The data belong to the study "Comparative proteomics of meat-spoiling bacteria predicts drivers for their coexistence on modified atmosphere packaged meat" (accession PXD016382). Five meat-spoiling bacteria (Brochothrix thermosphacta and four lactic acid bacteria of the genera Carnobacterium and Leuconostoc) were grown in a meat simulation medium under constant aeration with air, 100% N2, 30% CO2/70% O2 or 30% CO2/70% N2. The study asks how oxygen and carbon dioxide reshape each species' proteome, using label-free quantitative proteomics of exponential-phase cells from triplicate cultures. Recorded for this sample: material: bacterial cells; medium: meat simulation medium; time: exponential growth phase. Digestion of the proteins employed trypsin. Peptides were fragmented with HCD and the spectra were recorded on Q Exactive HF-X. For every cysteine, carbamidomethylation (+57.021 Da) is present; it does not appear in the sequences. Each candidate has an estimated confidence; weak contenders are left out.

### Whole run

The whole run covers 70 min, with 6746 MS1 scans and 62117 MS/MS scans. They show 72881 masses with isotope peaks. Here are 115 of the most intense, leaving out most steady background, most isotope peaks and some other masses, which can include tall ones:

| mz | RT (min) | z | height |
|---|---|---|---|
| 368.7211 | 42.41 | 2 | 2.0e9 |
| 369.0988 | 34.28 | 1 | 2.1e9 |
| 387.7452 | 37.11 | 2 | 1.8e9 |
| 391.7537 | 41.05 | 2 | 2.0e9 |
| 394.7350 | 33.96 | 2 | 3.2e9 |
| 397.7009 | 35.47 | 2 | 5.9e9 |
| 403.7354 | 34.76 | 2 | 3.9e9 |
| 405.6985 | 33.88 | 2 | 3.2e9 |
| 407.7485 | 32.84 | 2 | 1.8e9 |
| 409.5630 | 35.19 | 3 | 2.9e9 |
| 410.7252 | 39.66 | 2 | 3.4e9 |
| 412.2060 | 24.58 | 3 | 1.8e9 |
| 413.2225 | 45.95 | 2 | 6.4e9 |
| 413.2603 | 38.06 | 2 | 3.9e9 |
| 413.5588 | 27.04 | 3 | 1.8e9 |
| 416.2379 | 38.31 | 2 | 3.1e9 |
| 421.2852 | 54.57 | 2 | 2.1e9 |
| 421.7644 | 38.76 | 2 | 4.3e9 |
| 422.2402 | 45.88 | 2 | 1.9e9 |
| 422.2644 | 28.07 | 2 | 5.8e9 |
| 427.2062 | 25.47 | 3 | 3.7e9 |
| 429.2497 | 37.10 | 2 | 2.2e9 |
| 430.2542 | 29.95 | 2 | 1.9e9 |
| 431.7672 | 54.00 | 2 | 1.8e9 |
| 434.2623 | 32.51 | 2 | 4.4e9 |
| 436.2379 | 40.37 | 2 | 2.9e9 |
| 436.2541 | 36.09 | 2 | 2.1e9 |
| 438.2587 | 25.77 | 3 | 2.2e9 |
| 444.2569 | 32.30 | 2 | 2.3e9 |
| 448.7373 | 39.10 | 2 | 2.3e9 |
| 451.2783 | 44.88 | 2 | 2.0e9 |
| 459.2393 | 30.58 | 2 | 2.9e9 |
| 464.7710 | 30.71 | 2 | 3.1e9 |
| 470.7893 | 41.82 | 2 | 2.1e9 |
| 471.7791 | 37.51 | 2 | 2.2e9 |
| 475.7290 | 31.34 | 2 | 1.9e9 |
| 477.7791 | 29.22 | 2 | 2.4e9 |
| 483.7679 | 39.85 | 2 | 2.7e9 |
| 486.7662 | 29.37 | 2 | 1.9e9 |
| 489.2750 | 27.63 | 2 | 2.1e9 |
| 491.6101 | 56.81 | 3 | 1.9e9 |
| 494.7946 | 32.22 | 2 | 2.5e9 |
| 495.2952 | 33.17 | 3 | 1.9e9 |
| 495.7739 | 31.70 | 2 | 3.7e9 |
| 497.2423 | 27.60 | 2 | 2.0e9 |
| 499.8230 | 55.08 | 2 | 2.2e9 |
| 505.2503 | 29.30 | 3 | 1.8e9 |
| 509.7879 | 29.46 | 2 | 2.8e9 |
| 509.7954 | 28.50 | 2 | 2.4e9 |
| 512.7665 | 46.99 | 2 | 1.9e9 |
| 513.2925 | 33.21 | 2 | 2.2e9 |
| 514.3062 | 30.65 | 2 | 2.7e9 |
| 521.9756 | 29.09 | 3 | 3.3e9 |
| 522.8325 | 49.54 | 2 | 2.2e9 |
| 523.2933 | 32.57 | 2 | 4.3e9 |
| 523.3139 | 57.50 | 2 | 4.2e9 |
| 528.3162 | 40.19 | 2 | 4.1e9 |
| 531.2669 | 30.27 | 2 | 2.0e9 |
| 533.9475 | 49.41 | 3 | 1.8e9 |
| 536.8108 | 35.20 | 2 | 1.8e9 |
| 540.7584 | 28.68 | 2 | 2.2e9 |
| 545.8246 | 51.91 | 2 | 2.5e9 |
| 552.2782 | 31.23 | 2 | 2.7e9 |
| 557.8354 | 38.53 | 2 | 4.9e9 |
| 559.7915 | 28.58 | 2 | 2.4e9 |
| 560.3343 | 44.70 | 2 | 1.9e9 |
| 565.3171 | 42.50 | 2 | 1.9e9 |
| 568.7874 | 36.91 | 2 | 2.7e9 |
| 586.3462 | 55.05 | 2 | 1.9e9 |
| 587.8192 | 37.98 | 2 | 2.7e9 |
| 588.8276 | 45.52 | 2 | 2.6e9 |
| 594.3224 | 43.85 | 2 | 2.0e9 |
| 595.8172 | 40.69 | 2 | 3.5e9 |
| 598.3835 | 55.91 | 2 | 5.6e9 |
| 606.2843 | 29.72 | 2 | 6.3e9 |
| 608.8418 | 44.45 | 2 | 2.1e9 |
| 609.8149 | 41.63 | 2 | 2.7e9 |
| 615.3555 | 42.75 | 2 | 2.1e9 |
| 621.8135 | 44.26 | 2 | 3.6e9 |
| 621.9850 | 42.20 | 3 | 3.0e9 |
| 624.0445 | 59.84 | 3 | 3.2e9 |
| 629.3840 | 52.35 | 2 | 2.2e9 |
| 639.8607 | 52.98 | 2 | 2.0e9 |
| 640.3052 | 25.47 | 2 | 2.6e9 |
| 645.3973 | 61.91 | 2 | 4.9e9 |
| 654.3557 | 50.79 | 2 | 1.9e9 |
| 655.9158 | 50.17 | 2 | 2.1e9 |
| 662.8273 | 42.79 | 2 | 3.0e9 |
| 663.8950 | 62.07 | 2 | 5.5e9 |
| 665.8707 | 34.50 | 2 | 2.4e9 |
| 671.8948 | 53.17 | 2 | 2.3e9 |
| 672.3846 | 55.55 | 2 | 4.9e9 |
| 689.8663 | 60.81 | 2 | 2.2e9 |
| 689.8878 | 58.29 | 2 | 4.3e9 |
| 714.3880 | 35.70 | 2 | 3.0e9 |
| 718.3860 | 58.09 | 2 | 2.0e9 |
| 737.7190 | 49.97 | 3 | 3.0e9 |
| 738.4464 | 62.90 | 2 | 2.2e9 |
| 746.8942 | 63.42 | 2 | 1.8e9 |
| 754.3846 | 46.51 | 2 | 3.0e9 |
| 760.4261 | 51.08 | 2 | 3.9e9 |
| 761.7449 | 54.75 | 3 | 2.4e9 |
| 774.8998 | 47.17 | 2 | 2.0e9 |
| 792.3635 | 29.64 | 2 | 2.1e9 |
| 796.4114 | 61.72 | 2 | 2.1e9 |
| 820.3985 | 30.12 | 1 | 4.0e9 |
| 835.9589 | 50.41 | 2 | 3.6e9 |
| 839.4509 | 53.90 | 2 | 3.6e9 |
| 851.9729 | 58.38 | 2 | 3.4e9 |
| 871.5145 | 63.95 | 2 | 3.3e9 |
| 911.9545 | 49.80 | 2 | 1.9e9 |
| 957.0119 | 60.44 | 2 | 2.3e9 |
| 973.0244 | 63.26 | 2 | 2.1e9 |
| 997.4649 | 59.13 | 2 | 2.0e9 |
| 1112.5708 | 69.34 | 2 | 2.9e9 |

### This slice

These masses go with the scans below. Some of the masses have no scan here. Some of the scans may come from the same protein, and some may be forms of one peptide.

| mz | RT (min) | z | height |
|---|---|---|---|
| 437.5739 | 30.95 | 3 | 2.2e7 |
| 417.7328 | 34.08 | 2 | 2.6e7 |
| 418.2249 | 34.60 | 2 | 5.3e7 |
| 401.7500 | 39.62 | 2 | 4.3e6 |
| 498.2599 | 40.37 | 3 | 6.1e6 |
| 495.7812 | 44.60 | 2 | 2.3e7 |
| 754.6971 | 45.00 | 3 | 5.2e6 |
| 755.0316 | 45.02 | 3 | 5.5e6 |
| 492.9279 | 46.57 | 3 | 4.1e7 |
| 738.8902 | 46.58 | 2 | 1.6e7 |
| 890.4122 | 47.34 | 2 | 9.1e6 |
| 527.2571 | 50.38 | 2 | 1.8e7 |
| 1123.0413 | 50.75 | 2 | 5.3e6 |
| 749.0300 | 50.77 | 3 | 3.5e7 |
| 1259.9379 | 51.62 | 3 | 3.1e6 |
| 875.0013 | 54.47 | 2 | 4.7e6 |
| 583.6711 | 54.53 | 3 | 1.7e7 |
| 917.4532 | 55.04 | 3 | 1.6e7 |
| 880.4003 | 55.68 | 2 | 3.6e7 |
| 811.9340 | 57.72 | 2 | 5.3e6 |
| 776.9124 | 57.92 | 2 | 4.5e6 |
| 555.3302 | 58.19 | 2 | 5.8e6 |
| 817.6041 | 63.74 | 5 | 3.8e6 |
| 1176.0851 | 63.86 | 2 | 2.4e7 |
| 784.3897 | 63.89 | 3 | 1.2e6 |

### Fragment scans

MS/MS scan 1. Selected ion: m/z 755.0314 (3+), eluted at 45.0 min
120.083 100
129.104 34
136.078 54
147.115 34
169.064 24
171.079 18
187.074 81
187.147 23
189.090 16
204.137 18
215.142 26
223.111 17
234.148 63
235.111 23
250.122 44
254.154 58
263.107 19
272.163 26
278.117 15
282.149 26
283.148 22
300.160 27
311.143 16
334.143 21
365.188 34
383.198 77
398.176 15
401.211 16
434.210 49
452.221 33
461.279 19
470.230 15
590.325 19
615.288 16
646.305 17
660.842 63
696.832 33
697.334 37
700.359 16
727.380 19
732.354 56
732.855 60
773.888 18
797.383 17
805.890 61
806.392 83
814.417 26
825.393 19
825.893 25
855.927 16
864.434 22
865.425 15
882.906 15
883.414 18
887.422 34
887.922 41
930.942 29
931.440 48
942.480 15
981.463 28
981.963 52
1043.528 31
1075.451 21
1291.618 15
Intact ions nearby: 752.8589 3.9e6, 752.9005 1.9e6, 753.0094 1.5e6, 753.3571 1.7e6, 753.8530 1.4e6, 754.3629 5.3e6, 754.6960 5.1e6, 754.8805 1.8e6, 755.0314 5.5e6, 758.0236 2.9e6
Likeliest peptide: EGITSYFATTM[Oxidation]TQSHENISK at M+2 (near certain)
Matched peaks: 147.115 = y1 | 234.148 = y2 | 461.279 = y4 | 590.325 = y5 | 727.380 = y6 | 814.417 = y7 | 942.480 = y8 | 1043.528 = y9 | 1291.618 = y11 | 646.305 = y11(2+) | 696.832 = y12(2+) | 732.354 = y13(2+) | 805.890 = y14(2+) | 887.422 = y15(2+) | 930.942 = y16(2+) | 981.463 = y17(2+) | 187.074 = b2 | 300.160 = b3 | 401.211 = b4 | 129.104 = y1-H2O | 797.383 = y7-NH3 | 700.359 = y13-CH4SO(2+) | 773.888 = y14-CH4SO(2+) | 169.064 = b2-H2O | 282.149 = b3-H2O | 383.198 = b4-H2O | 470.230 = b5-H2O | 272.163 = a3 | 171.079 = int(TS-H2O) | 187.147 = int(IT-CO) | 189.090 = int(TS) | 215.142 = int(IT) | 283.148 = int(YF-CO) | 311.143 = int(YF) | 398.176 = int(SYF) | 120.083 = immonium F | 136.078 = immonium Y | 697.334 = y12(2+) 13C | 732.855 = y13(2+) 13C | 806.392 = y14(2+) 13C | 887.922 = y15(2+) 13C | 931.440 = y16(2+) 13C | 981.963 = y17(2+) 13C

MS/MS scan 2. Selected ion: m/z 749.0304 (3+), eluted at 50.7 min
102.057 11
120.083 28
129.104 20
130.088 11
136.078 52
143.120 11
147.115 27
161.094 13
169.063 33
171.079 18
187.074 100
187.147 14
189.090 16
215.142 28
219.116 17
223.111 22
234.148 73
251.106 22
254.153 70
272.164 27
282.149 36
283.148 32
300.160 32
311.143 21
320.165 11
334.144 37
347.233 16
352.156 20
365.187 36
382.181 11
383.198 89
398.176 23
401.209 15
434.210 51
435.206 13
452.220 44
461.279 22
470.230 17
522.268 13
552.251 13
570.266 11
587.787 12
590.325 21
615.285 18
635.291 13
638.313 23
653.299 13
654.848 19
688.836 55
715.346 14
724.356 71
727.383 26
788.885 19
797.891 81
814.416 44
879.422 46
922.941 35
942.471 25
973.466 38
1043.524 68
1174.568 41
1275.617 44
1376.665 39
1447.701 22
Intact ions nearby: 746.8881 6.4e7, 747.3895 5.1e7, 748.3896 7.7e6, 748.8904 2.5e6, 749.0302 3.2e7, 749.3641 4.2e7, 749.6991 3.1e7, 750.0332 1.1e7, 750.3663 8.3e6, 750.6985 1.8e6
Likeliest peptide: EGITSYFATTMTQSHENISK (near certain)
Matched peaks: 147.115 = y1 | 234.148 = y2 | 347.233 = y3 | 461.279 = y4 | 590.325 = y5 | 727.383 = y6 | 814.416 = y7 | 942.471 = y8 | 1043.524 = y9 | 522.268 = y9(2+) | 1174.568 = y10 | 587.787 = y10(2+) | 1275.617 = y11 | 638.313 = y11(2+) | 1376.665 = y12 | 688.836 = y12(2+) | 1447.701 = y13 | 724.356 = y13(2+) | 797.891 = y14(2+) | 879.422 = y15(2+) | 922.941 = y16(2+) | 973.466 = y17(2+) | 187.074 = b2 | 300.160 = b3 | 401.209 = b4 | 129.104 = y1-H2O | 130.088 = y1-NH3 | 715.346 = y13-H2O(2+) | 788.885 = y14-H2O(2+) | 169.063 = b2-H2O | 282.149 = b3-H2O | 383.198 = b4-H2O | 470.230 = b5-H2O | 102.057 = a1 | 272.164 = a3 | 161.094 = int(TS-CO) | 171.079 = int(TS-H2O) | 187.147 = int(IT-CO) | 189.090 = int(TS) | 215.142 = int(IT) | 219.116 = int(FA) | 223.111 = int(SY-CO) | 251.106 = int(SY) | 283.148 = int(YF-CO) | 311.143 = int(YF) | 320.165 = int(FAT) | 334.144 = int(TSY-H2O) | 352.156 = int(TSY) | 382.181 = int(YFA) | 398.176 = int(SYF) | 120.083 = immonium F | 136.078 = immonium Y

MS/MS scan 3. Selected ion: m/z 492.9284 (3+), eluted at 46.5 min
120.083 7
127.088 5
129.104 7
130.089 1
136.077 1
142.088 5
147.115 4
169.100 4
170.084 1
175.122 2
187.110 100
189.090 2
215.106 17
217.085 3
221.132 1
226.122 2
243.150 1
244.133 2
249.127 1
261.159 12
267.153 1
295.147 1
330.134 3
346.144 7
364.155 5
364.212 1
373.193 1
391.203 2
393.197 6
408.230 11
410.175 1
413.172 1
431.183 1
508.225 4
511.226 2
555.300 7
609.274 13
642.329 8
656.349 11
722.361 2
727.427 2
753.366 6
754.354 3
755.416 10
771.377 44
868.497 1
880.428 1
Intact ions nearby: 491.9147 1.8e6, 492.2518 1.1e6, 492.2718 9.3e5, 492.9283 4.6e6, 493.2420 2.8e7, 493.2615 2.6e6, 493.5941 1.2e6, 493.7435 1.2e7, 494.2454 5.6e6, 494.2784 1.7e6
Likeliest peptide: GADRIELITDSMR (very likely)
Matched peaks: 175.122 = y1 | 393.197 = y3 | 508.225 = y4 | 609.274 = y5 | 722.361 = y6 | 642.329 = b6 | 755.416 = b7 | 868.497 = b8
Likely co-fragmented peptide: DVDTFFNK [z=2] - 147.115 = y1 | 215.106 = b2 | 261.159 = y2 | 330.134 = b3 | 408.230 = y3 | 431.183 = b4 | 555.300 = y4 | 656.349 = y5 | 771.377 = y6

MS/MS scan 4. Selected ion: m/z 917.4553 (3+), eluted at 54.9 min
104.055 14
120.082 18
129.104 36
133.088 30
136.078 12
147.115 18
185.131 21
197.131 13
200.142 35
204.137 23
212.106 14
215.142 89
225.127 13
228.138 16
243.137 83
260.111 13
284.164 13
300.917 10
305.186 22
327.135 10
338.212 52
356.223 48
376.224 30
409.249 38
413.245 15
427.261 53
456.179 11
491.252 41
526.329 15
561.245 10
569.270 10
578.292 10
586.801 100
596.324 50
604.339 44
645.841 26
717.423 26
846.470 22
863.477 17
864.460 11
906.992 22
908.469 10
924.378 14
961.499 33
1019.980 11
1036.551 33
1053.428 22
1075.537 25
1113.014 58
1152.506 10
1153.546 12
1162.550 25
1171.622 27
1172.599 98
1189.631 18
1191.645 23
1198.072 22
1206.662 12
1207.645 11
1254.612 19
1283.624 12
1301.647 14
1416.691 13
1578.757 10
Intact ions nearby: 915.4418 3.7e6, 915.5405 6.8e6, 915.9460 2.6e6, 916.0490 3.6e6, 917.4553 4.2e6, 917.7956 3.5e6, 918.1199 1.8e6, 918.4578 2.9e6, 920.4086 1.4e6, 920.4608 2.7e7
Likeliest peptide: EILAVGEMKDFTDEPNDEIIDATGK (near certain)
Matched peaks: 147.115 = y1 | 204.137 = y2 | 305.186 = y3 | 376.224 = y4 | 491.252 = y5 | 604.339 = y6 | 717.423 = y7 | 846.470 = y8 | 961.499 = y9 | 1075.537 = y10 | 1172.599 = y11 | 586.801 = y11(2+) | 1301.647 = y12 | 1019.980 = y18(2+) | 1113.014 = y20(2+) | 1162.550 = y21(2+) | 1198.072 = y22(2+) | 1254.612 = y23(2+) | 243.137 = b2 | 356.223 = b3 | 427.261 = b4 | 526.329 = b5 | 1578.757 = b14 | 129.104 = y1-H2O | 578.292 = y11-NH3(2+) | 1283.624 = y12-H2O | 1153.546 = y21-H2O(2+) | 225.127 = b2-H2O | 338.212 = b3-H2O | 409.249 = b4-H2O | 215.142 = a2 | 185.131 = int(LA) | 212.106 = int(PN) | 228.138 = int(AVG) | 327.135 = int(PND) | 413.245 = int(IIDA) | 456.179 = int(DEPN) | 104.055 = immonium M | 120.082 = immonium F

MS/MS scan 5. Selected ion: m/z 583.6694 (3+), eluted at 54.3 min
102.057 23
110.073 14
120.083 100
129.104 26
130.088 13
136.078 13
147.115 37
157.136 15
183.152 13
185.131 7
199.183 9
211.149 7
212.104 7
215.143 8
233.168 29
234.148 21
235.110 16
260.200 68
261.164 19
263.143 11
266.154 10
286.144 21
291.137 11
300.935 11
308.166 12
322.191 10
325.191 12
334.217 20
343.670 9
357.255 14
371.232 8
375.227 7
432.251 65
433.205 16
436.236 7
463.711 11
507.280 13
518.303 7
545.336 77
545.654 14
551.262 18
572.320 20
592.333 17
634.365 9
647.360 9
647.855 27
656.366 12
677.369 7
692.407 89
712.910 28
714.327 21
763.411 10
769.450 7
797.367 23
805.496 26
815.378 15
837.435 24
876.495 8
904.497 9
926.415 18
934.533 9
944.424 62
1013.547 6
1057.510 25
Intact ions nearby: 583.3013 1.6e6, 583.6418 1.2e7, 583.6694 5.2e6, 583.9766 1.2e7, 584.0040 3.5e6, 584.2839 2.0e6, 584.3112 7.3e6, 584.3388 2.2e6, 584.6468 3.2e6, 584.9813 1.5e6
Likeliest peptide: NPIIQGIHLEGPFVSK (near certain)
Matched peaks: 147.115 = y1 | 234.148 = y2 | 634.365 = y6 | 763.411 = y7 | 876.495 = y8 | 1013.547 = y9 | 507.280 = y9(2+) | 592.333 = y11(2+) | 656.366 = y12(2+) | 712.910 = y13(2+) | 769.450 = y14(2+) | 545.654 = y15(3+) | 212.104 = b2 | 325.191 = b3 | 129.104 = y1-H2O | 130.088 = y1-NH3 | 647.360 = y12-H2O(2+) | 647.855 = y12-NH3(2+) | 308.166 = b3-NH3 | 102.057 = immonium E | 110.073 = immonium H | 120.083 = immonium F
Likely co-fragmented peptide: ALNHDYTELFIGDIK [z=3] - 185.131 = b2 | 260.200 = y2 | 375.227 = y3 | 432.251 = y4 | 436.236 = b4 | 545.336 = y5 | 551.262 = b5 | 692.407 = y6 | 714.327 = b6 | 805.496 = y7 | 815.378 = b7 | 934.533 = y8 | 944.424 = b8 | 1057.510 = b9

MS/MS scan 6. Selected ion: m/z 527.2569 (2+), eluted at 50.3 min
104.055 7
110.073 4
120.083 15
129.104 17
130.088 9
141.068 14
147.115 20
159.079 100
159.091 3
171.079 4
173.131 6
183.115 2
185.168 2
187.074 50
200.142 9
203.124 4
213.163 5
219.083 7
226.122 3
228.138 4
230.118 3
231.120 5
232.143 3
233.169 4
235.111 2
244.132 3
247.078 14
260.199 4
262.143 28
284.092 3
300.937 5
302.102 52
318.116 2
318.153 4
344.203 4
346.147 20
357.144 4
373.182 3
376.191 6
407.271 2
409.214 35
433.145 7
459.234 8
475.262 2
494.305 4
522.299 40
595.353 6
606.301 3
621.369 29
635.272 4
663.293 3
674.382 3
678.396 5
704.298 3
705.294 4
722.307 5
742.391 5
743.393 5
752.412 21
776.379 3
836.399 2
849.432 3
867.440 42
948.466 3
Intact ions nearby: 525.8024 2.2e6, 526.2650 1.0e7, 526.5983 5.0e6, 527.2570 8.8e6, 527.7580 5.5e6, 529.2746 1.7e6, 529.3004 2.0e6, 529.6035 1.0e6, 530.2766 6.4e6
Likeliest peptide: DADMVLFDK (near certain)
Matched peaks: 147.115 = y1 | 262.143 = y2 | 409.214 = y3 | 522.299 = y4 | 621.369 = y5 | 752.412 = y6 | 867.440 = y7 | 187.074 = b2 | 302.102 = b3 | 433.145 = b4 | 129.104 = y1-H2O | 130.088 = y1-NH3 | 244.132 = y2-H2O | 849.432 = y7-H2O | 284.092 = b3-H2O | 159.079 = a2 | 185.168 = int(VL-CO) | 203.124 = int(MV-CO) | 213.163 = int(VL) | 219.083 = int(DM-CO) | 231.120 = int(MV) | 247.078 = int(DM) | 318.116 = int(ADM) | 344.203 = int(MVL) | 346.147 = int(DMV) | 376.191 = int(LFD) | 459.234 = int(DMVL) | 475.262 = int(VLFD) | 104.055 = immonium M | 120.083 = immonium F
Likely co-fragmented peptide: KEDFDSLM[Oxidation]TSFLK [z=3] - 260.199 = y2 | 407.271 = y3 | 494.305 = y4 | 595.353 = y5 | 635.272 = b5 | 722.307 = b6 | 742.391 = y6

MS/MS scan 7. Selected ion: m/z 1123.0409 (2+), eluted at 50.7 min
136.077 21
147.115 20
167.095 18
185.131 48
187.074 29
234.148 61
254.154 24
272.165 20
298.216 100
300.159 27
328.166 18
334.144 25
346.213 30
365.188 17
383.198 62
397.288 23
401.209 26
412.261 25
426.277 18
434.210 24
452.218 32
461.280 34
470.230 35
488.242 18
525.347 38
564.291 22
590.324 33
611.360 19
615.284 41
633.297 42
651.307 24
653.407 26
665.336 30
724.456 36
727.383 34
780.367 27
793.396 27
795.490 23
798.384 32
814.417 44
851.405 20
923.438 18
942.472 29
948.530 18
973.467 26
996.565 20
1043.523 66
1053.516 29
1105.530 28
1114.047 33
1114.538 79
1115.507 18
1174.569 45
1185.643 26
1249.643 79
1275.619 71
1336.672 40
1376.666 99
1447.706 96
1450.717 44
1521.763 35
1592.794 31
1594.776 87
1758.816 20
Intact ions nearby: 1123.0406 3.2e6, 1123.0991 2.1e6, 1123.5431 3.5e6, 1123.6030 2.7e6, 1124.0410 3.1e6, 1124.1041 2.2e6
Same neutral mass as scan 2, at another charge and at about the same time. Recurring here: that scan's y7, y8, y9, y10, y11, y12, y13 and y17(2+).
Likeliest peptide: EGITSYFATTMTQSHENISK (near certain)
Matched peaks: 147.115 = y1 | 234.148 = y2 | 461.280 = y4 | 590.324 = y5 | 727.383 = y6 | 814.417 = y7 | 942.472 = y8 | 1043.523 = y9 | 1174.569 = y10 | 1275.619 = y11 | 1376.666 = y12 | 1447.706 = y13 | 1594.776 = y14 | 973.467 = y17(2+) | 187.074 = b2 | 300.159 = b3 | 401.209 = b4 | 488.242 = b5 | 651.307 = b6 | 798.384 = b7 | 383.198 = b4-H2O | 470.230 = b5-H2O | 633.297 = b6-H2O | 780.367 = b7-H2O | 851.405 = b8-H2O | 272.165 = a3 | 1114.047 = p-H2O(2+) | 1114.538 = p-NH3(2+) | 136.077 = immonium Y
Likely co-fragmented peptide: AILVGAQAANSPVM[Oxidation]IQTSMGAAK [z=2] - 185.131 = b2 | 298.216 = b3 | 346.213 = y4 | 397.288 = b4 | 525.347 = b6 | 564.291 = y6 | 653.407 = b7 | 665.336 = y7 | 793.396 = y8 | 996.565 = b11 | 1053.516 = y10 | 1249.643 = y12 | 1336.672 = y13 | 1450.717 = y14 | 1521.763 = y15 | 1592.794 = y16

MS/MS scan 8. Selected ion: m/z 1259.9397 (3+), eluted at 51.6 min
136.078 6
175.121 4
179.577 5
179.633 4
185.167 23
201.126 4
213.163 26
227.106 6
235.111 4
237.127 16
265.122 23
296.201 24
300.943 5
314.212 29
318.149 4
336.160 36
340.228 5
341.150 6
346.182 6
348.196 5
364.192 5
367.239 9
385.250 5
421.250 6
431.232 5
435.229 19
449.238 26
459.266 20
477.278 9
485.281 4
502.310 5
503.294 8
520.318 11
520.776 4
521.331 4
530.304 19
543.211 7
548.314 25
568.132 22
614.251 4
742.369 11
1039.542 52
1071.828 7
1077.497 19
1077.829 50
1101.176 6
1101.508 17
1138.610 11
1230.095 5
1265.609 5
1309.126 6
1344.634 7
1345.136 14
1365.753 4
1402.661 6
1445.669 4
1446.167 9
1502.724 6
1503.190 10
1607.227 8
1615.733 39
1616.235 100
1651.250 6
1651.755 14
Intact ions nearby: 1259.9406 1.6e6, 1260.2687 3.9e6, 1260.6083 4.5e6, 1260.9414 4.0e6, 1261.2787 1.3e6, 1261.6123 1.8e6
Likeliest peptide: LVTYAPENSDASAFEEYCVEHNIVPSIGHSNATR (very likely)
Matched peaks: 175.121 = y1 | 742.369 = y7 | 1039.542 = y10 | 1138.610 = y11 | 1365.753 = y13 | 1230.095 = y21(2+) | 1265.609 = y22(2+) | 1309.126 = y23(2+) | 1344.634 = y24(2+) | 1445.669 = y26(2+) | 213.163 = b2 | 314.212 = b3 | 477.278 = b4 | 548.314 = b5 | 296.201 = b3-H2O | 459.266 = b4-H2O | 530.304 = b5-H2O | 185.167 = a2 | 520.318 = a5 | 318.149 = int(TYA-H2O) | 336.160 = int(TYA) | 341.150 = int(PEN) | 346.182 = int(VTY-H2O) | 364.192 = int(VTY) | 435.229 = int(VTYA) | 543.211 = int(PENSD) | 614.251 = int(PENSDA) | 136.078 = immonium Y | 1345.136 = y24(2+) 13C | 1446.167 = y26(2+) 13C

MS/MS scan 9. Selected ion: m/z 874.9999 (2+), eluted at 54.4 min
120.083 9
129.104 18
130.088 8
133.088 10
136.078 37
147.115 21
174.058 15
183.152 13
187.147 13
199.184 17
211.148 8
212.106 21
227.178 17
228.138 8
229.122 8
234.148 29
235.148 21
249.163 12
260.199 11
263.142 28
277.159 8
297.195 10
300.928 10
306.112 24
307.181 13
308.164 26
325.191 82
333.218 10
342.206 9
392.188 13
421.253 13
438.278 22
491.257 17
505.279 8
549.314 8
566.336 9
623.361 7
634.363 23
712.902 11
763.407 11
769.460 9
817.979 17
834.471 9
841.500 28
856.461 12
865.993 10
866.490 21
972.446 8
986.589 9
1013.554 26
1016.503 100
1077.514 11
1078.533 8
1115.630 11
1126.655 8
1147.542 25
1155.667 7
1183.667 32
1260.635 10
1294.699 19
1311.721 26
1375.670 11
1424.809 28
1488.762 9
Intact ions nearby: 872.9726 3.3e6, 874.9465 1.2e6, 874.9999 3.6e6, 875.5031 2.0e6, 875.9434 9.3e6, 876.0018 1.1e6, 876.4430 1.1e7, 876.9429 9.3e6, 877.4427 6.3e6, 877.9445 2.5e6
Same neutral mass as scan 5, in a different charge state and at about the same time. Recurring here: scan 5's b3, y1, y2, y6, y7, y9, y13(2+) and y14(2+).
Likeliest peptide: NPIIQGIHLEGPFVSK (near certain)
Matched peaks: 147.115 = y1 | 234.148 = y2 | 333.218 = y3 | 634.363 = y6 | 763.407 = y7 | 1013.554 = y9 | 1183.667 = y11 | 1311.721 = y12 | 1424.809 = y13 | 712.902 = y13(2+) | 769.460 = y14(2+) | 817.979 = y15(2+) | 212.106 = b2 | 325.191 = b3 | 438.278 = b4 | 566.336 = b5 | 623.361 = b6 | 986.589 = b9 | 1115.630 = b10 | 129.104 = y1-H2O | 130.088 = y1-NH3 | 1294.699 = y12-NH3 | 307.181 = b3-H2O | 308.164 = b3-NH3 | 421.253 = b4-NH3 | 549.314 = b5-NH3 | 297.195 = a3 | 865.993 = p-H2O(2+) | 866.490 = p-NH3(2+) | 183.152 = int(PI-CO) | 199.184 = int(II-CO) | 211.148 = int(PI) | 227.178 = int(II) | 120.083 = immonium F

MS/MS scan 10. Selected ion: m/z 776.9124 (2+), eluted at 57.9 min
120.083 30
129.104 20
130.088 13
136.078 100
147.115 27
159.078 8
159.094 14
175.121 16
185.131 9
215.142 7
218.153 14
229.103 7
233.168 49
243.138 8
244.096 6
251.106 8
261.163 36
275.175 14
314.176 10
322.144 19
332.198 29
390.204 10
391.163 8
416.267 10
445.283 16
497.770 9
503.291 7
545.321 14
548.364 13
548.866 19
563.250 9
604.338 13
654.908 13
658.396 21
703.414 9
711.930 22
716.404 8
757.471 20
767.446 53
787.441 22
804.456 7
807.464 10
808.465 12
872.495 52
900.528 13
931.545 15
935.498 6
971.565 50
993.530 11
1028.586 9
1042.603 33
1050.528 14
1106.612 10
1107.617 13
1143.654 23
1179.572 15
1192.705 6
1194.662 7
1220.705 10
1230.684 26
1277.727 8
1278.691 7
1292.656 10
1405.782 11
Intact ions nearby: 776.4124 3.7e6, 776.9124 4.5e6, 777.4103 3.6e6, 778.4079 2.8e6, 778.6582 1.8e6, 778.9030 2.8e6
Likeliest peptide: FLLEDMTVTINEK (near certain)
Matched peaks: 147.115 = y1 | 390.204 = y3 | 604.338 = y5 | 703.414 = y6 | 804.456 = y7 | 935.498 = y8 | 1179.572 = y10 | 1292.656 = y11 | 261.163 = b2 | 503.291 = b4 | 1050.528 = b9 | 129.104 = y1-H2O | 130.088 = y1-NH3 | 233.168 = a2 | 120.083 = immonium F

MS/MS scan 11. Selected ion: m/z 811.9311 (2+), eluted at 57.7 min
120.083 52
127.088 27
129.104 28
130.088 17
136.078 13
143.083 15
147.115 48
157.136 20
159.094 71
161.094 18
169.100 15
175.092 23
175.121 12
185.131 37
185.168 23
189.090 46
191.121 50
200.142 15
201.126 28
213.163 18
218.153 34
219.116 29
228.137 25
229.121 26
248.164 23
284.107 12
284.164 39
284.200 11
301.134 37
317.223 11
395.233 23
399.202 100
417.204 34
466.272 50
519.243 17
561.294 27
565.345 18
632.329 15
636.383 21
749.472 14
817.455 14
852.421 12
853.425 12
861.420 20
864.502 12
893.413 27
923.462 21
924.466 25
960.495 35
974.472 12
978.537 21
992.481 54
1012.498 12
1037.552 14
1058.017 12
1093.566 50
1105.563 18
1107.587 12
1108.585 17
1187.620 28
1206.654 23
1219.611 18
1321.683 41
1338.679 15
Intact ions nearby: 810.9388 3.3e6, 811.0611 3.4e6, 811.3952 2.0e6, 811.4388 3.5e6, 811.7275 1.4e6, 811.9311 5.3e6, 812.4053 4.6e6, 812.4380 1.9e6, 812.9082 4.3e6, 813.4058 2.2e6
Likeliest peptide: STIDLDNDLAVAFTK (near certain)
Matched peaks: 147.115 = y1 | 248.164 = y2 | 395.233 = y3 | 466.272 = y4 | 565.345 = y5 | 636.383 = y6 | 749.472 = y7 | 864.502 = y8 | 978.537 = y9 | 1093.566 = y10 | 1206.654 = y11 | 1321.683 = y12 | 189.090 = b2 | 417.204 = b4 | 129.104 = y1-H2O | 130.088 = y1-NH3 | 284.164 = b3-H2O | 161.094 = a2 | 284.200 = int(LAV) | 120.083 = immonium F

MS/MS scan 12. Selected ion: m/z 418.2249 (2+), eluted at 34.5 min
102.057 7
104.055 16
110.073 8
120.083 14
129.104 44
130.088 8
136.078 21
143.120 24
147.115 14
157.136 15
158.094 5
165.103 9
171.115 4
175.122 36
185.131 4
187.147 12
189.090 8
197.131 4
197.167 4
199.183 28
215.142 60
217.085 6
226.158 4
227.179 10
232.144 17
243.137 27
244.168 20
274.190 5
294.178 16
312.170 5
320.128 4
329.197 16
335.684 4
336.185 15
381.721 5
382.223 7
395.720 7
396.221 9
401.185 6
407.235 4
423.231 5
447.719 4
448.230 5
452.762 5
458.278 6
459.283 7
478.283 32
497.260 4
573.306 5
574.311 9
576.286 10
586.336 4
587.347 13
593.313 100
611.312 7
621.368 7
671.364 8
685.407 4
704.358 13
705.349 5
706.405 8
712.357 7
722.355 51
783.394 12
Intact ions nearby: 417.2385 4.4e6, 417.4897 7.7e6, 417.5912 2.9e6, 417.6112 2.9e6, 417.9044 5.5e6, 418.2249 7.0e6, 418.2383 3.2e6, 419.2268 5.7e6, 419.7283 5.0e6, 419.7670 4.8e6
Likeliest peptide: IEDGFVR (near certain)
Matched peaks: 175.122 = y1 | 274.190 = y2 | 478.283 = y4 | 593.313 = y5 | 722.355 = y6 | 243.137 = b2 | 158.094 = y1-NH3 | 576.286 = y5-NH3 | 215.142 = a2 | 320.128 = int(DGF) | 102.057 = immonium E | 120.083 = immonium F

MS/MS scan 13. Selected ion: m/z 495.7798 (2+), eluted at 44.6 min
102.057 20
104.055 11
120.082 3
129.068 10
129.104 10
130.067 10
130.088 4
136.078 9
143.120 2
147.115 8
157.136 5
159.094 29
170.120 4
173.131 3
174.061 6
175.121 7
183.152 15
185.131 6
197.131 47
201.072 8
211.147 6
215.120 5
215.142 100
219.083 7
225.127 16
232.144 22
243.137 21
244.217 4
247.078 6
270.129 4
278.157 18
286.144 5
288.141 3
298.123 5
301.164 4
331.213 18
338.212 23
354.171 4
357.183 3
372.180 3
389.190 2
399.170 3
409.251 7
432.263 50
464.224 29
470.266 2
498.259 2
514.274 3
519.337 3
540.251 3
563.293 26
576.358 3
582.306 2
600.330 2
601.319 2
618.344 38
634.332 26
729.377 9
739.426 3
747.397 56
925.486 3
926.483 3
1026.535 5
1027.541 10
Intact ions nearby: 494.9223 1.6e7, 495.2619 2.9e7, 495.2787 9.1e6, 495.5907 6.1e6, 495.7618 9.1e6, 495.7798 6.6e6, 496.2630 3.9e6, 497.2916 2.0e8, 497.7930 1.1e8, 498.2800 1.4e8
Likeliest peptide: EILAVGEMK at M+1 (near certain)
Matched peaks: 147.115 = y1 | 278.157 = y2 | 464.224 = y4 | 563.293 = y5 | 634.332 = y6 | 243.137 = b2 | 129.104 = y1-H2O | 130.088 = y1-NH3 | 389.190 = y3-H2O | 225.127 = b2-H2O | 338.212 = b3-H2O | 409.251 = b4-H2O | 102.057 = a1 | 215.142 = a2 | 157.136 = int(LA-CO) | 185.131 = int(LA) | 286.144 = int(VGE) | 357.183 = int(AVGE) | 104.055 = immonium M

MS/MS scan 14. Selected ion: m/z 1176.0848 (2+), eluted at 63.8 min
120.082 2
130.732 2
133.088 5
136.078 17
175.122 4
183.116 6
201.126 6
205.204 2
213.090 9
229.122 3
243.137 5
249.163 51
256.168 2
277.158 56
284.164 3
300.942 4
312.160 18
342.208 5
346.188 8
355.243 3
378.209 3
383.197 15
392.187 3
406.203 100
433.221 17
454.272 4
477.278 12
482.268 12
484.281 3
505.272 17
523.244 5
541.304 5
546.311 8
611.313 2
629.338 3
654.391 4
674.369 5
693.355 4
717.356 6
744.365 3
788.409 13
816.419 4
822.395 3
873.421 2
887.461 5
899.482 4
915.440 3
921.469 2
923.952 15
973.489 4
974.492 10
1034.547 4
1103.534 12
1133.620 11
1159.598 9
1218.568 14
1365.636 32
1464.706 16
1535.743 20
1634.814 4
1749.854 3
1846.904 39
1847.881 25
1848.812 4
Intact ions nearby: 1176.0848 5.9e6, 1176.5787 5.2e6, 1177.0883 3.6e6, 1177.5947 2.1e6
Likeliest peptide: YIEVPDVAVFDEWNQLSGNR (near certain)
Matched peaks: 175.122 = y1 | 346.188 = y3 | 433.221 = y4 | 546.311 = y5 | 674.369 = y6 | 788.409 = y7 | 974.492 = y8 | 1103.534 = y9 | 1218.568 = y10 | 1365.636 = y11 | 1464.706 = y12 | 1535.743 = y13 | 1634.814 = y14 | 1749.854 = y15 | 1846.904 = y16 | 923.952 = y16(2+) | 973.489 = y17(2+) | 277.158 = b2 | 406.203 = b3 | 505.272 = b4 | 717.356 = b6 | 816.419 = b7 | 887.461 = b8 | 915.440 = y16-NH3(2+) | 249.163 = a2 | 378.209 = a3 | 477.278 = a4 | 183.116 = int(LS-H2O) | 201.126 = int(LS) | 213.090 = int(PD) | 229.122 = int(EV) | 243.137 = int(IE) | 312.160 = int(VPD) | 342.208 = int(IEV) | 383.197 = int(PDVA) | 482.268 = int(PDVAV) | 629.338 = int(PDVAVF) | 120.082 = immonium F | 136.078 = immonium Y

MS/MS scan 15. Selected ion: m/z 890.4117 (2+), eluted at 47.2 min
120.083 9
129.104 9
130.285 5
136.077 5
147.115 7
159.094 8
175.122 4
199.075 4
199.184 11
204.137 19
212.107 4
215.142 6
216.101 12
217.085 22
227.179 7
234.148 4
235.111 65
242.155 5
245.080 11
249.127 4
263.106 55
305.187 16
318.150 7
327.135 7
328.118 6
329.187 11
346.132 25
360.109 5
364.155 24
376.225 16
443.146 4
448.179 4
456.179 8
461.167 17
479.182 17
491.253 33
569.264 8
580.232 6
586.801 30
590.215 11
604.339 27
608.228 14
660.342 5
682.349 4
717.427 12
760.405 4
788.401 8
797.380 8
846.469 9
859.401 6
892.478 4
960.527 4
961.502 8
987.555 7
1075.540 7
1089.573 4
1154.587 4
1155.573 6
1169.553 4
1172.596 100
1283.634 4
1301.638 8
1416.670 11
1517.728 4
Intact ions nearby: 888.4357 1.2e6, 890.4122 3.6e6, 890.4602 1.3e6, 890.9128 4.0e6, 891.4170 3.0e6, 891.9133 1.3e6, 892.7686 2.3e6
Relative to scan 4, this peptide measures about 970.54 Da lighter. Recurring here: scan 4's y6, y7, y8, y9, y10, y11, y11(2+) and y12. Moved by the same mass: that scan's b14 to 608.228 (b5 here).
Likeliest peptide: DFTDEPNDEIIDATGK (near certain)
Matched peaks: 147.115 = y1 | 204.137 = y2 | 305.187 = y3 | 376.225 = y4 | 491.253 = y5 | 604.339 = y6 | 717.427 = y7 | 846.469 = y8 | 961.502 = y9 | 1075.540 = y10 | 1172.596 = y11 | 586.801 = y11(2+) | 1301.638 = y12 | 1416.670 = y13 | 1517.728 = y14 | 263.106 = b2 | 364.155 = b3 | 479.182 = b4 | 608.228 = b5 | 129.104 = y1-H2O | 1154.587 = y11-H2O | 1155.573 = y11-NH3 | 1283.634 = y12-H2O | 590.215 = b5-H2O | 235.111 = a2 | 580.232 = a5 | 199.075 = int(TD-H2O) | 199.184 = int(II-CO) | 212.107 = int(PN) | 217.085 = int(TD) | 227.179 = int(II) | 245.080 = int(DE) | 249.127 = int(FT) | 327.135 = int(PND) | 328.118 = int(TDE-H2O) | 346.132 = int(TDE) | 456.179 = int(DEPN) | 569.264 = int(PNDEI) | 682.349 = int(PNDEII) | 120.083 = immonium F

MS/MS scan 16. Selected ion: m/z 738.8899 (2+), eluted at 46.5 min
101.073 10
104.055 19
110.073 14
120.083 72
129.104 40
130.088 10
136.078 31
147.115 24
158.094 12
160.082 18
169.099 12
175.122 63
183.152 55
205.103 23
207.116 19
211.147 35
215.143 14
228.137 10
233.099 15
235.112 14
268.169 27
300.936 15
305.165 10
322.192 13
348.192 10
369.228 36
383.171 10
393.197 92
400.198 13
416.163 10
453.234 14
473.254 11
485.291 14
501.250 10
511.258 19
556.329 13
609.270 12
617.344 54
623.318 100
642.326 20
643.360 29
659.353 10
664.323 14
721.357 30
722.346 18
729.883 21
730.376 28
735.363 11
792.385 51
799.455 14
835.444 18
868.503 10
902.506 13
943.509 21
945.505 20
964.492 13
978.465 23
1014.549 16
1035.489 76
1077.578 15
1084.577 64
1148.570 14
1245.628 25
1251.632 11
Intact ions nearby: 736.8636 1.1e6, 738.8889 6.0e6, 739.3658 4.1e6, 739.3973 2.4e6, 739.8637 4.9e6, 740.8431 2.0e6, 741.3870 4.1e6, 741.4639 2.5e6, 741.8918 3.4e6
Same neutral mass as scan 3, at another charge and at about the same time. The peaks in common include that scan's b6, b8, y1, y3, y5 and y6.
Likeliest peptide: GADRIELITDSMR (near certain)
Matched peaks: 175.122 = y1 | 393.197 = y3 | 609.270 = y5 | 722.346 = y6 | 835.444 = y7 | 964.492 = y8 | 1077.578 = y9 | 617.344 = y10(2+) | 400.198 = b4 | 642.326 = b6 | 868.503 = b8 | 1084.577 = b10 | 158.094 = y1-NH3 | 383.171 = b4-NH3 | 101.073 = a2 | 729.883 = p-H2O(2+) | 730.376 = p-NH3(2+) | 104.055 = immonium M
Likely co-fragmented peptide: MTPLGWGASEEATK [z=2] - 147.115 = y1 | 233.099 = b2 | 664.323 = y6 | 735.363 = y7 | 792.385 = y8 | 978.465 = y9 | 1035.489 = y10 | 1148.570 = y11 | 1245.628 = y12

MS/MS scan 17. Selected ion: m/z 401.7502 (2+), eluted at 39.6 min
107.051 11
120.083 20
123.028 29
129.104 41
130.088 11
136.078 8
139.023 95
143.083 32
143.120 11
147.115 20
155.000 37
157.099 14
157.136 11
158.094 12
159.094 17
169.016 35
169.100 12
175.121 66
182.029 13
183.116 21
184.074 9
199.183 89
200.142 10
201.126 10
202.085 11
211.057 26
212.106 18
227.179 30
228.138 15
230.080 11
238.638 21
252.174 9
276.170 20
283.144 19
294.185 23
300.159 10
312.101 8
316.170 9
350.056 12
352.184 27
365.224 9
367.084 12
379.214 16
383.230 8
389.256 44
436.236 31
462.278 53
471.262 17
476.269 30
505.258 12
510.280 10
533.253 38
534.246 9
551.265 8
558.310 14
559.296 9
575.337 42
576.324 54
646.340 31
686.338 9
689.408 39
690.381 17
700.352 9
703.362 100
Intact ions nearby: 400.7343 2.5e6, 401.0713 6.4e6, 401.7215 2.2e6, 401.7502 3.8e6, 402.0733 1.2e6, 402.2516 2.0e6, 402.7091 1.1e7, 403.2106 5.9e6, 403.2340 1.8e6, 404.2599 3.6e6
Likeliest peptide: ILNPAFK (very likely)
Matched peaks: 147.115 = y1 | 294.185 = y2 | 365.224 = y3 | 462.278 = y4 | 576.324 = y5 | 689.408 = y6 | 227.179 = b2 | 129.104 = y1-H2O | 130.088 = y1-NH3 | 559.296 = y5-NH3 | 199.183 = a2 | 283.144 = int(NPA) | 316.170 = int(PAF) | 120.083 = immonium F

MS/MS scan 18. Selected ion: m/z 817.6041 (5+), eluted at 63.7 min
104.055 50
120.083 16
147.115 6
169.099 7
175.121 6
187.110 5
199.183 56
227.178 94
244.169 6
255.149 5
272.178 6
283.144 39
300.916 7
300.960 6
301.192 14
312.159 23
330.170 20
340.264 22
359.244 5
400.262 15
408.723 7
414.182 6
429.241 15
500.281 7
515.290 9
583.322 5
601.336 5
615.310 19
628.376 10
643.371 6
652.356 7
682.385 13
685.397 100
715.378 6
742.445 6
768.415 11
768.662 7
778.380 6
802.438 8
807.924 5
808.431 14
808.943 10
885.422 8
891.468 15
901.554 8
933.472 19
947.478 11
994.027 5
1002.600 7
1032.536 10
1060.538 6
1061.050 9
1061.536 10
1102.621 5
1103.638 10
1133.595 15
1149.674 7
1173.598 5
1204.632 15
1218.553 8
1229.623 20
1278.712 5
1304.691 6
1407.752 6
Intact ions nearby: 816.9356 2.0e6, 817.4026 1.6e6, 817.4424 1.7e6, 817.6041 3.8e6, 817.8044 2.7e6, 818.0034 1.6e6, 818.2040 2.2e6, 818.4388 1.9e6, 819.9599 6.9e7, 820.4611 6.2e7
Likeliest peptide: no peptide assigned

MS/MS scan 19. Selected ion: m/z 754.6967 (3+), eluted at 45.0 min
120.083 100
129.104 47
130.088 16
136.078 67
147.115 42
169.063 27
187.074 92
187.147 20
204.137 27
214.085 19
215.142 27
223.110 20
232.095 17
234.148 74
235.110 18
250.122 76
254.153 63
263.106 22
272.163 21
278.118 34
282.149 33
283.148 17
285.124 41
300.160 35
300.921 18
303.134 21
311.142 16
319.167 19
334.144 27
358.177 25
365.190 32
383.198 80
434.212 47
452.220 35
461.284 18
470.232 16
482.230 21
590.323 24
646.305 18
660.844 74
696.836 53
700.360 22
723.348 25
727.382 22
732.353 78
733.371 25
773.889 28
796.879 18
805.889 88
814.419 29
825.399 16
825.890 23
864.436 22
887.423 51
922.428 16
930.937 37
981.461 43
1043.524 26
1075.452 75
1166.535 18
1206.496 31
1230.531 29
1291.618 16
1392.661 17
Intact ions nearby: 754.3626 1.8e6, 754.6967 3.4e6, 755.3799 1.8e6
Likeliest peptide: EGITSYFATTM[Oxidation]TQSHENISK at M+1 (near certain)
Matched peaks: 147.115 = y1 | 234.148 = y2 | 590.323 = y5 | 727.382 = y6 | 814.419 = y7 | 1043.524 = y9 | 1291.618 = y11 | 646.305 = y11(2+) | 1392.661 = y12 | 696.836 = y12(2+) | 732.353 = y13(2+) | 805.889 = y14(2+) | 887.423 = y15(2+) | 930.937 = y16(2+) | 981.461 = y17(2+) | 187.074 = b2 | 300.160 = b3 | 129.104 = y1-H2O | 130.088 = y1-NH3 | 723.348 = y13-H2O(2+) | 773.889 = y14-CH4SO(2+) | 796.879 = y14-H2O(2+) | 922.428 = y16-NH3(2+) | 169.063 = b2-H2O | 282.149 = b3-H2O | 383.198 = b4-H2O | 470.232 = b5-H2O | 272.163 = a3 | 187.147 = int(IT-CO) | 215.142 = int(IT) | 283.148 = int(YF-CO) | 311.142 = int(YF) | 120.083 = immonium F | 136.078 = immonium Y

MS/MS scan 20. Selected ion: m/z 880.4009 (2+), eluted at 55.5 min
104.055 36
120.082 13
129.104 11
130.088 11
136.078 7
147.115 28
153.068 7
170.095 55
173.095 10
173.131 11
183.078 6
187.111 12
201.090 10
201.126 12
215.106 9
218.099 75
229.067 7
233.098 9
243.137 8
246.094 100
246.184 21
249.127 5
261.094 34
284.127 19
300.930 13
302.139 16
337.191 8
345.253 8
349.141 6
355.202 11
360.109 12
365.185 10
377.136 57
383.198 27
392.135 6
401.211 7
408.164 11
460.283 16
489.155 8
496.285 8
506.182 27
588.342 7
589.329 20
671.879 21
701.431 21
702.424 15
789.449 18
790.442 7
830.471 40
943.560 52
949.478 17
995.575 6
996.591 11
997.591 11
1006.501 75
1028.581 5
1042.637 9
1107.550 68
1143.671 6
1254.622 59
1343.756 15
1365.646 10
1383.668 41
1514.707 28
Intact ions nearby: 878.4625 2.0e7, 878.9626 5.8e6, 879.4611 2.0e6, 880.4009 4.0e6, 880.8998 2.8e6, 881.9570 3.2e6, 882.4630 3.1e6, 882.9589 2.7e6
Likeliest peptide: NMMEFTGCSIEDVVK (near certain)
Matched peaks: 147.115 = y1 | 246.184 = y2 | 345.253 = y3 | 460.283 = y4 | 589.329 = y5 | 789.449 = y7 | 949.478 = y8 | 1006.501 = y9 | 1107.550 = y10 | 1254.622 = y11 | 1383.668 = y12 | 1514.707 = y13 | 246.094 = b2 | 377.136 = b3 | 506.182 = b4 | 129.104 = y1-H2O | 130.088 = y1-NH3 | 1365.646 = y12-H2O | 229.067 = b2-NH3 | 360.109 = b3-NH3 | 489.155 = b4-NH3 | 218.099 = a2 | 349.141 = a3 | 173.131 = int(SI-CO) | 187.111 = int(DV-CO) | 201.126 = int(SI) | 215.106 = int(DV) | 233.098 = int(ME-CO) | 243.137 = int(IE) | 249.127 = int(FT) | 261.094 = int(ME) | 392.135 = int(MME) | 408.164 = int(MEF) | 104.055 = immonium M | 120.082 = immonium F

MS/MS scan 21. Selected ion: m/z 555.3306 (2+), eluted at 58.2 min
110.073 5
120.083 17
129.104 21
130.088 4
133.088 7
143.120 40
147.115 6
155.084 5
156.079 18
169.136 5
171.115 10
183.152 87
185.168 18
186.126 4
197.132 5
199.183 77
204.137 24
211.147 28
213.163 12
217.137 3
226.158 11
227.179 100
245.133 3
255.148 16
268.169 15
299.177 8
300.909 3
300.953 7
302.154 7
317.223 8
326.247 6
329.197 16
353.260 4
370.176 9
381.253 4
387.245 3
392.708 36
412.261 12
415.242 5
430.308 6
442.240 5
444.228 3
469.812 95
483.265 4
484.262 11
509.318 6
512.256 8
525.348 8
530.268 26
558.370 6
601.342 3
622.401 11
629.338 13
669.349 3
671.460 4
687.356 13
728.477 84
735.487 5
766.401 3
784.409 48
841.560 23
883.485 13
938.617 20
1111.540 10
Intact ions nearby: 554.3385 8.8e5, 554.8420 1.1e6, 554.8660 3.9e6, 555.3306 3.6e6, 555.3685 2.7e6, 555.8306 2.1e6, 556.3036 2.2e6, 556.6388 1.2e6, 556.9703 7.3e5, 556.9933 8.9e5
Likeliest peptide: IIVPGFIDVH (very likely); alternatively LIVPGFIDVH (long shot)
The I/L forms fit the peaks equally well.
Matched peaks (top candidate): 156.079 = y1 | 255.148 = y2 | 370.176 = y3 | 483.265 = y4 | 687.356 = y6 | 784.409 = y7 | 392.708 = y7(2+) | 883.485 = y8 | 442.240 = y8(2+) | 227.179 = b2 | 326.247 = b3 | 669.349 = y6-H2O | 766.401 = y7-H2O | 199.183 = a2 | 302.154 = int(PGF) | 415.242 = int(PGFI) | 530.268 = int(PGFID) | 629.338 = int(PGFIDV) | 110.073 = immonium H | 120.083 = immonium F

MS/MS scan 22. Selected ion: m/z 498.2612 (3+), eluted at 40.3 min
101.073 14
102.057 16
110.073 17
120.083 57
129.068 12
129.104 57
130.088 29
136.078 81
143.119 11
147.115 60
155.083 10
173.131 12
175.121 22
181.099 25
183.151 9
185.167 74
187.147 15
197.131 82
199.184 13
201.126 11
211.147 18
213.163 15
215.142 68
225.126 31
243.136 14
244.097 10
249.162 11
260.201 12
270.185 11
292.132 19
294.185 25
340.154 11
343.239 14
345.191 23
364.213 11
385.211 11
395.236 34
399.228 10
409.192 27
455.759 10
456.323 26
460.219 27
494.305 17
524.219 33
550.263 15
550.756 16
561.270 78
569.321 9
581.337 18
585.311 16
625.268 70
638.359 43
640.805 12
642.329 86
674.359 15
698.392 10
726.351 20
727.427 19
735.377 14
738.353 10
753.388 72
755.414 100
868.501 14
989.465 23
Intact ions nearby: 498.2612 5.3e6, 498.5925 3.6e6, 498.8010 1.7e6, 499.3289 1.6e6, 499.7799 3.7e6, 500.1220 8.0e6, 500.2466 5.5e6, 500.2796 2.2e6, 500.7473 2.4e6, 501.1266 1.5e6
Against scan 16, the neutral mass is about 16.00 Da heavier. The peaks in common include that scan's b6, b8 and y1. Shifted by that mass: scan 16's y3 to 409.192, y5 to 625.268, y6 to 738.353.
Likeliest peptide: GADRIELITDSM[Oxidation]R (near certain)
Matched peaks: 175.121 = y1 | 409.192 = y3 | 524.219 = y4 | 625.268 = y5 | 738.353 = y6 | 129.068 = b2 | 244.097 = b3 | 642.329 = b6 | 755.414 = b7 | 868.501 = b8 | 345.191 = y3-CH4SO | 460.219 = y4-CH4SO | 561.270 = y5-CH4SO | 674.359 = y6-CH4SO | 101.073 = a2 | 102.057 = immonium E

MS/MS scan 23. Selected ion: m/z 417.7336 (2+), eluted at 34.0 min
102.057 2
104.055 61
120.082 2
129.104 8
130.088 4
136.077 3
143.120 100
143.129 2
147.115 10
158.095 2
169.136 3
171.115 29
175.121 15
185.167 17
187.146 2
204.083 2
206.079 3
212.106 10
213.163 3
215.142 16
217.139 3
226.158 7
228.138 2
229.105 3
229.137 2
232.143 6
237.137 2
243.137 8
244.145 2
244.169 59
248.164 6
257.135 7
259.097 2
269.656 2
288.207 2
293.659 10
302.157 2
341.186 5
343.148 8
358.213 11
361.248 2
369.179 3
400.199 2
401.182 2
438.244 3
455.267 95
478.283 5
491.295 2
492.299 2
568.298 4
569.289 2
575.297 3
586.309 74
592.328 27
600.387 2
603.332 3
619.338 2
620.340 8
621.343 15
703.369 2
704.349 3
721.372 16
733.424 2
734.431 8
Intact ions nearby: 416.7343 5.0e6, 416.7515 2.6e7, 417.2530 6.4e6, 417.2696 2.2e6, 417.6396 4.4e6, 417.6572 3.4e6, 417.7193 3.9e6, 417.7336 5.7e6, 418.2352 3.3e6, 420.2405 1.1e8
Likeliest peptide: IENGFVR (very likely)
Matched peaks: 175.121 = y1 | 478.283 = y4 | 592.328 = y5 | 721.372 = y6 | 243.137 = b2 | 158.095 = y1-NH3 | 575.297 = y5-NH3 | 704.349 = y6-NH3 | 215.142 = a2 | 102.057 = immonium E | 120.082 = immonium F

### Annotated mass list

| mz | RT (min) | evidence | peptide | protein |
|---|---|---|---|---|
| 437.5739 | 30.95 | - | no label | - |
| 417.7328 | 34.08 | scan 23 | IENGFVR | nagA |
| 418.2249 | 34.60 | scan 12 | IEDGFVR | nagA (or a close relative) |
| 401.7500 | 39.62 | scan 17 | ILNPAFK | Glycoside hydrolase family 20 catalytic domain-containing protein (A0A7Z8CZB8) |
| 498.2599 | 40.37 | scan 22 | GADRIELITDSM[Oxidation]R | nagA |
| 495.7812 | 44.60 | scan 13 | EILAVGEMK at M+1 | nagA |
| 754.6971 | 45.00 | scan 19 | EGITSYFATTM[Oxidation]TQSHENISK at M+1 | nagA |
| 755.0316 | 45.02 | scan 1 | EGITSYFATTM[Oxidation]TQSHENISK at M+2 | nagA |
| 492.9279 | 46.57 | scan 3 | GADRIELITDSMR | nagA |
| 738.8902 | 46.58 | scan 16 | GADRIELITDSMR | nagA |
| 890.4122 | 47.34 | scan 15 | DFTDEPNDEIIDATGK | nagA |
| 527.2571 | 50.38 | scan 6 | DADMVLFDK | nagA |
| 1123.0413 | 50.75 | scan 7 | EGITSYFATTMTQSHENISK | nagA |
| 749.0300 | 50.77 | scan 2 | EGITSYFATTMTQSHENISK | nagA |
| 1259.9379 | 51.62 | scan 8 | LVTYAPENSDASAFEEYCVEHNIVPSIGHSNATR | nagA |
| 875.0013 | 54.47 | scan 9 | NPIIQGIHLEGPFVSK | nagA |
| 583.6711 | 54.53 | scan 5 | NPIIQGIHLEGPFVSK | nagA |
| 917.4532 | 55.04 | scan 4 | EILAVGEMKDFTDEPNDEIIDATGK | nagA |
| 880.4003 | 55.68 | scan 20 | NMMEFTGCSIEDVVK | nagA |
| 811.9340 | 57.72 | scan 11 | STIDLDNDLAVAFTK | Glycoside hydrolase family 20 catalytic domain-containing protein (A0A7Z8CZB8) |
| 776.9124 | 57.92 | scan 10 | FLLEDMTVTINEK | Glycoside hydrolase family 20 catalytic domain-containing protein (A0A7Z8CZB8) |
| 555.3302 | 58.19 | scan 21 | IIVPGFIDVH | nagA |
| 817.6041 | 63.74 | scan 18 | no label | - |
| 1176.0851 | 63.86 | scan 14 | YIEVPDVAVFDEWNQLSGNR | nagA |
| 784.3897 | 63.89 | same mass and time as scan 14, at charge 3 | YIEVPDVAVFDEWNQLSGNR | nagA |

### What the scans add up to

- Scans 1, 2, 3, 4, 5, 6, 7, 8, 9, 12, 13, 14, 15, 16, 19, 20, 21, 22 and 23: 13 peptides of N-acetylglucosamine-6-phosphate deacetylase (nagA, A0A2R7ZXS8). These scans cover residues 18-24, 28-62, 89-108, 120-135, 145-164, 167-200, 262-274, 317-331 and 354-362 of its 379 residues. 1 of the peptides could also come from a close relative.
- Scans 10, 11 and 17: 3 peptides of Glycoside hydrolase family 20 catalytic domain-containing protein (CKN69_10735, A0A7Z8CZB8). These scans cover residues 66-78, 146-152 and 156-170 of its 365 residues.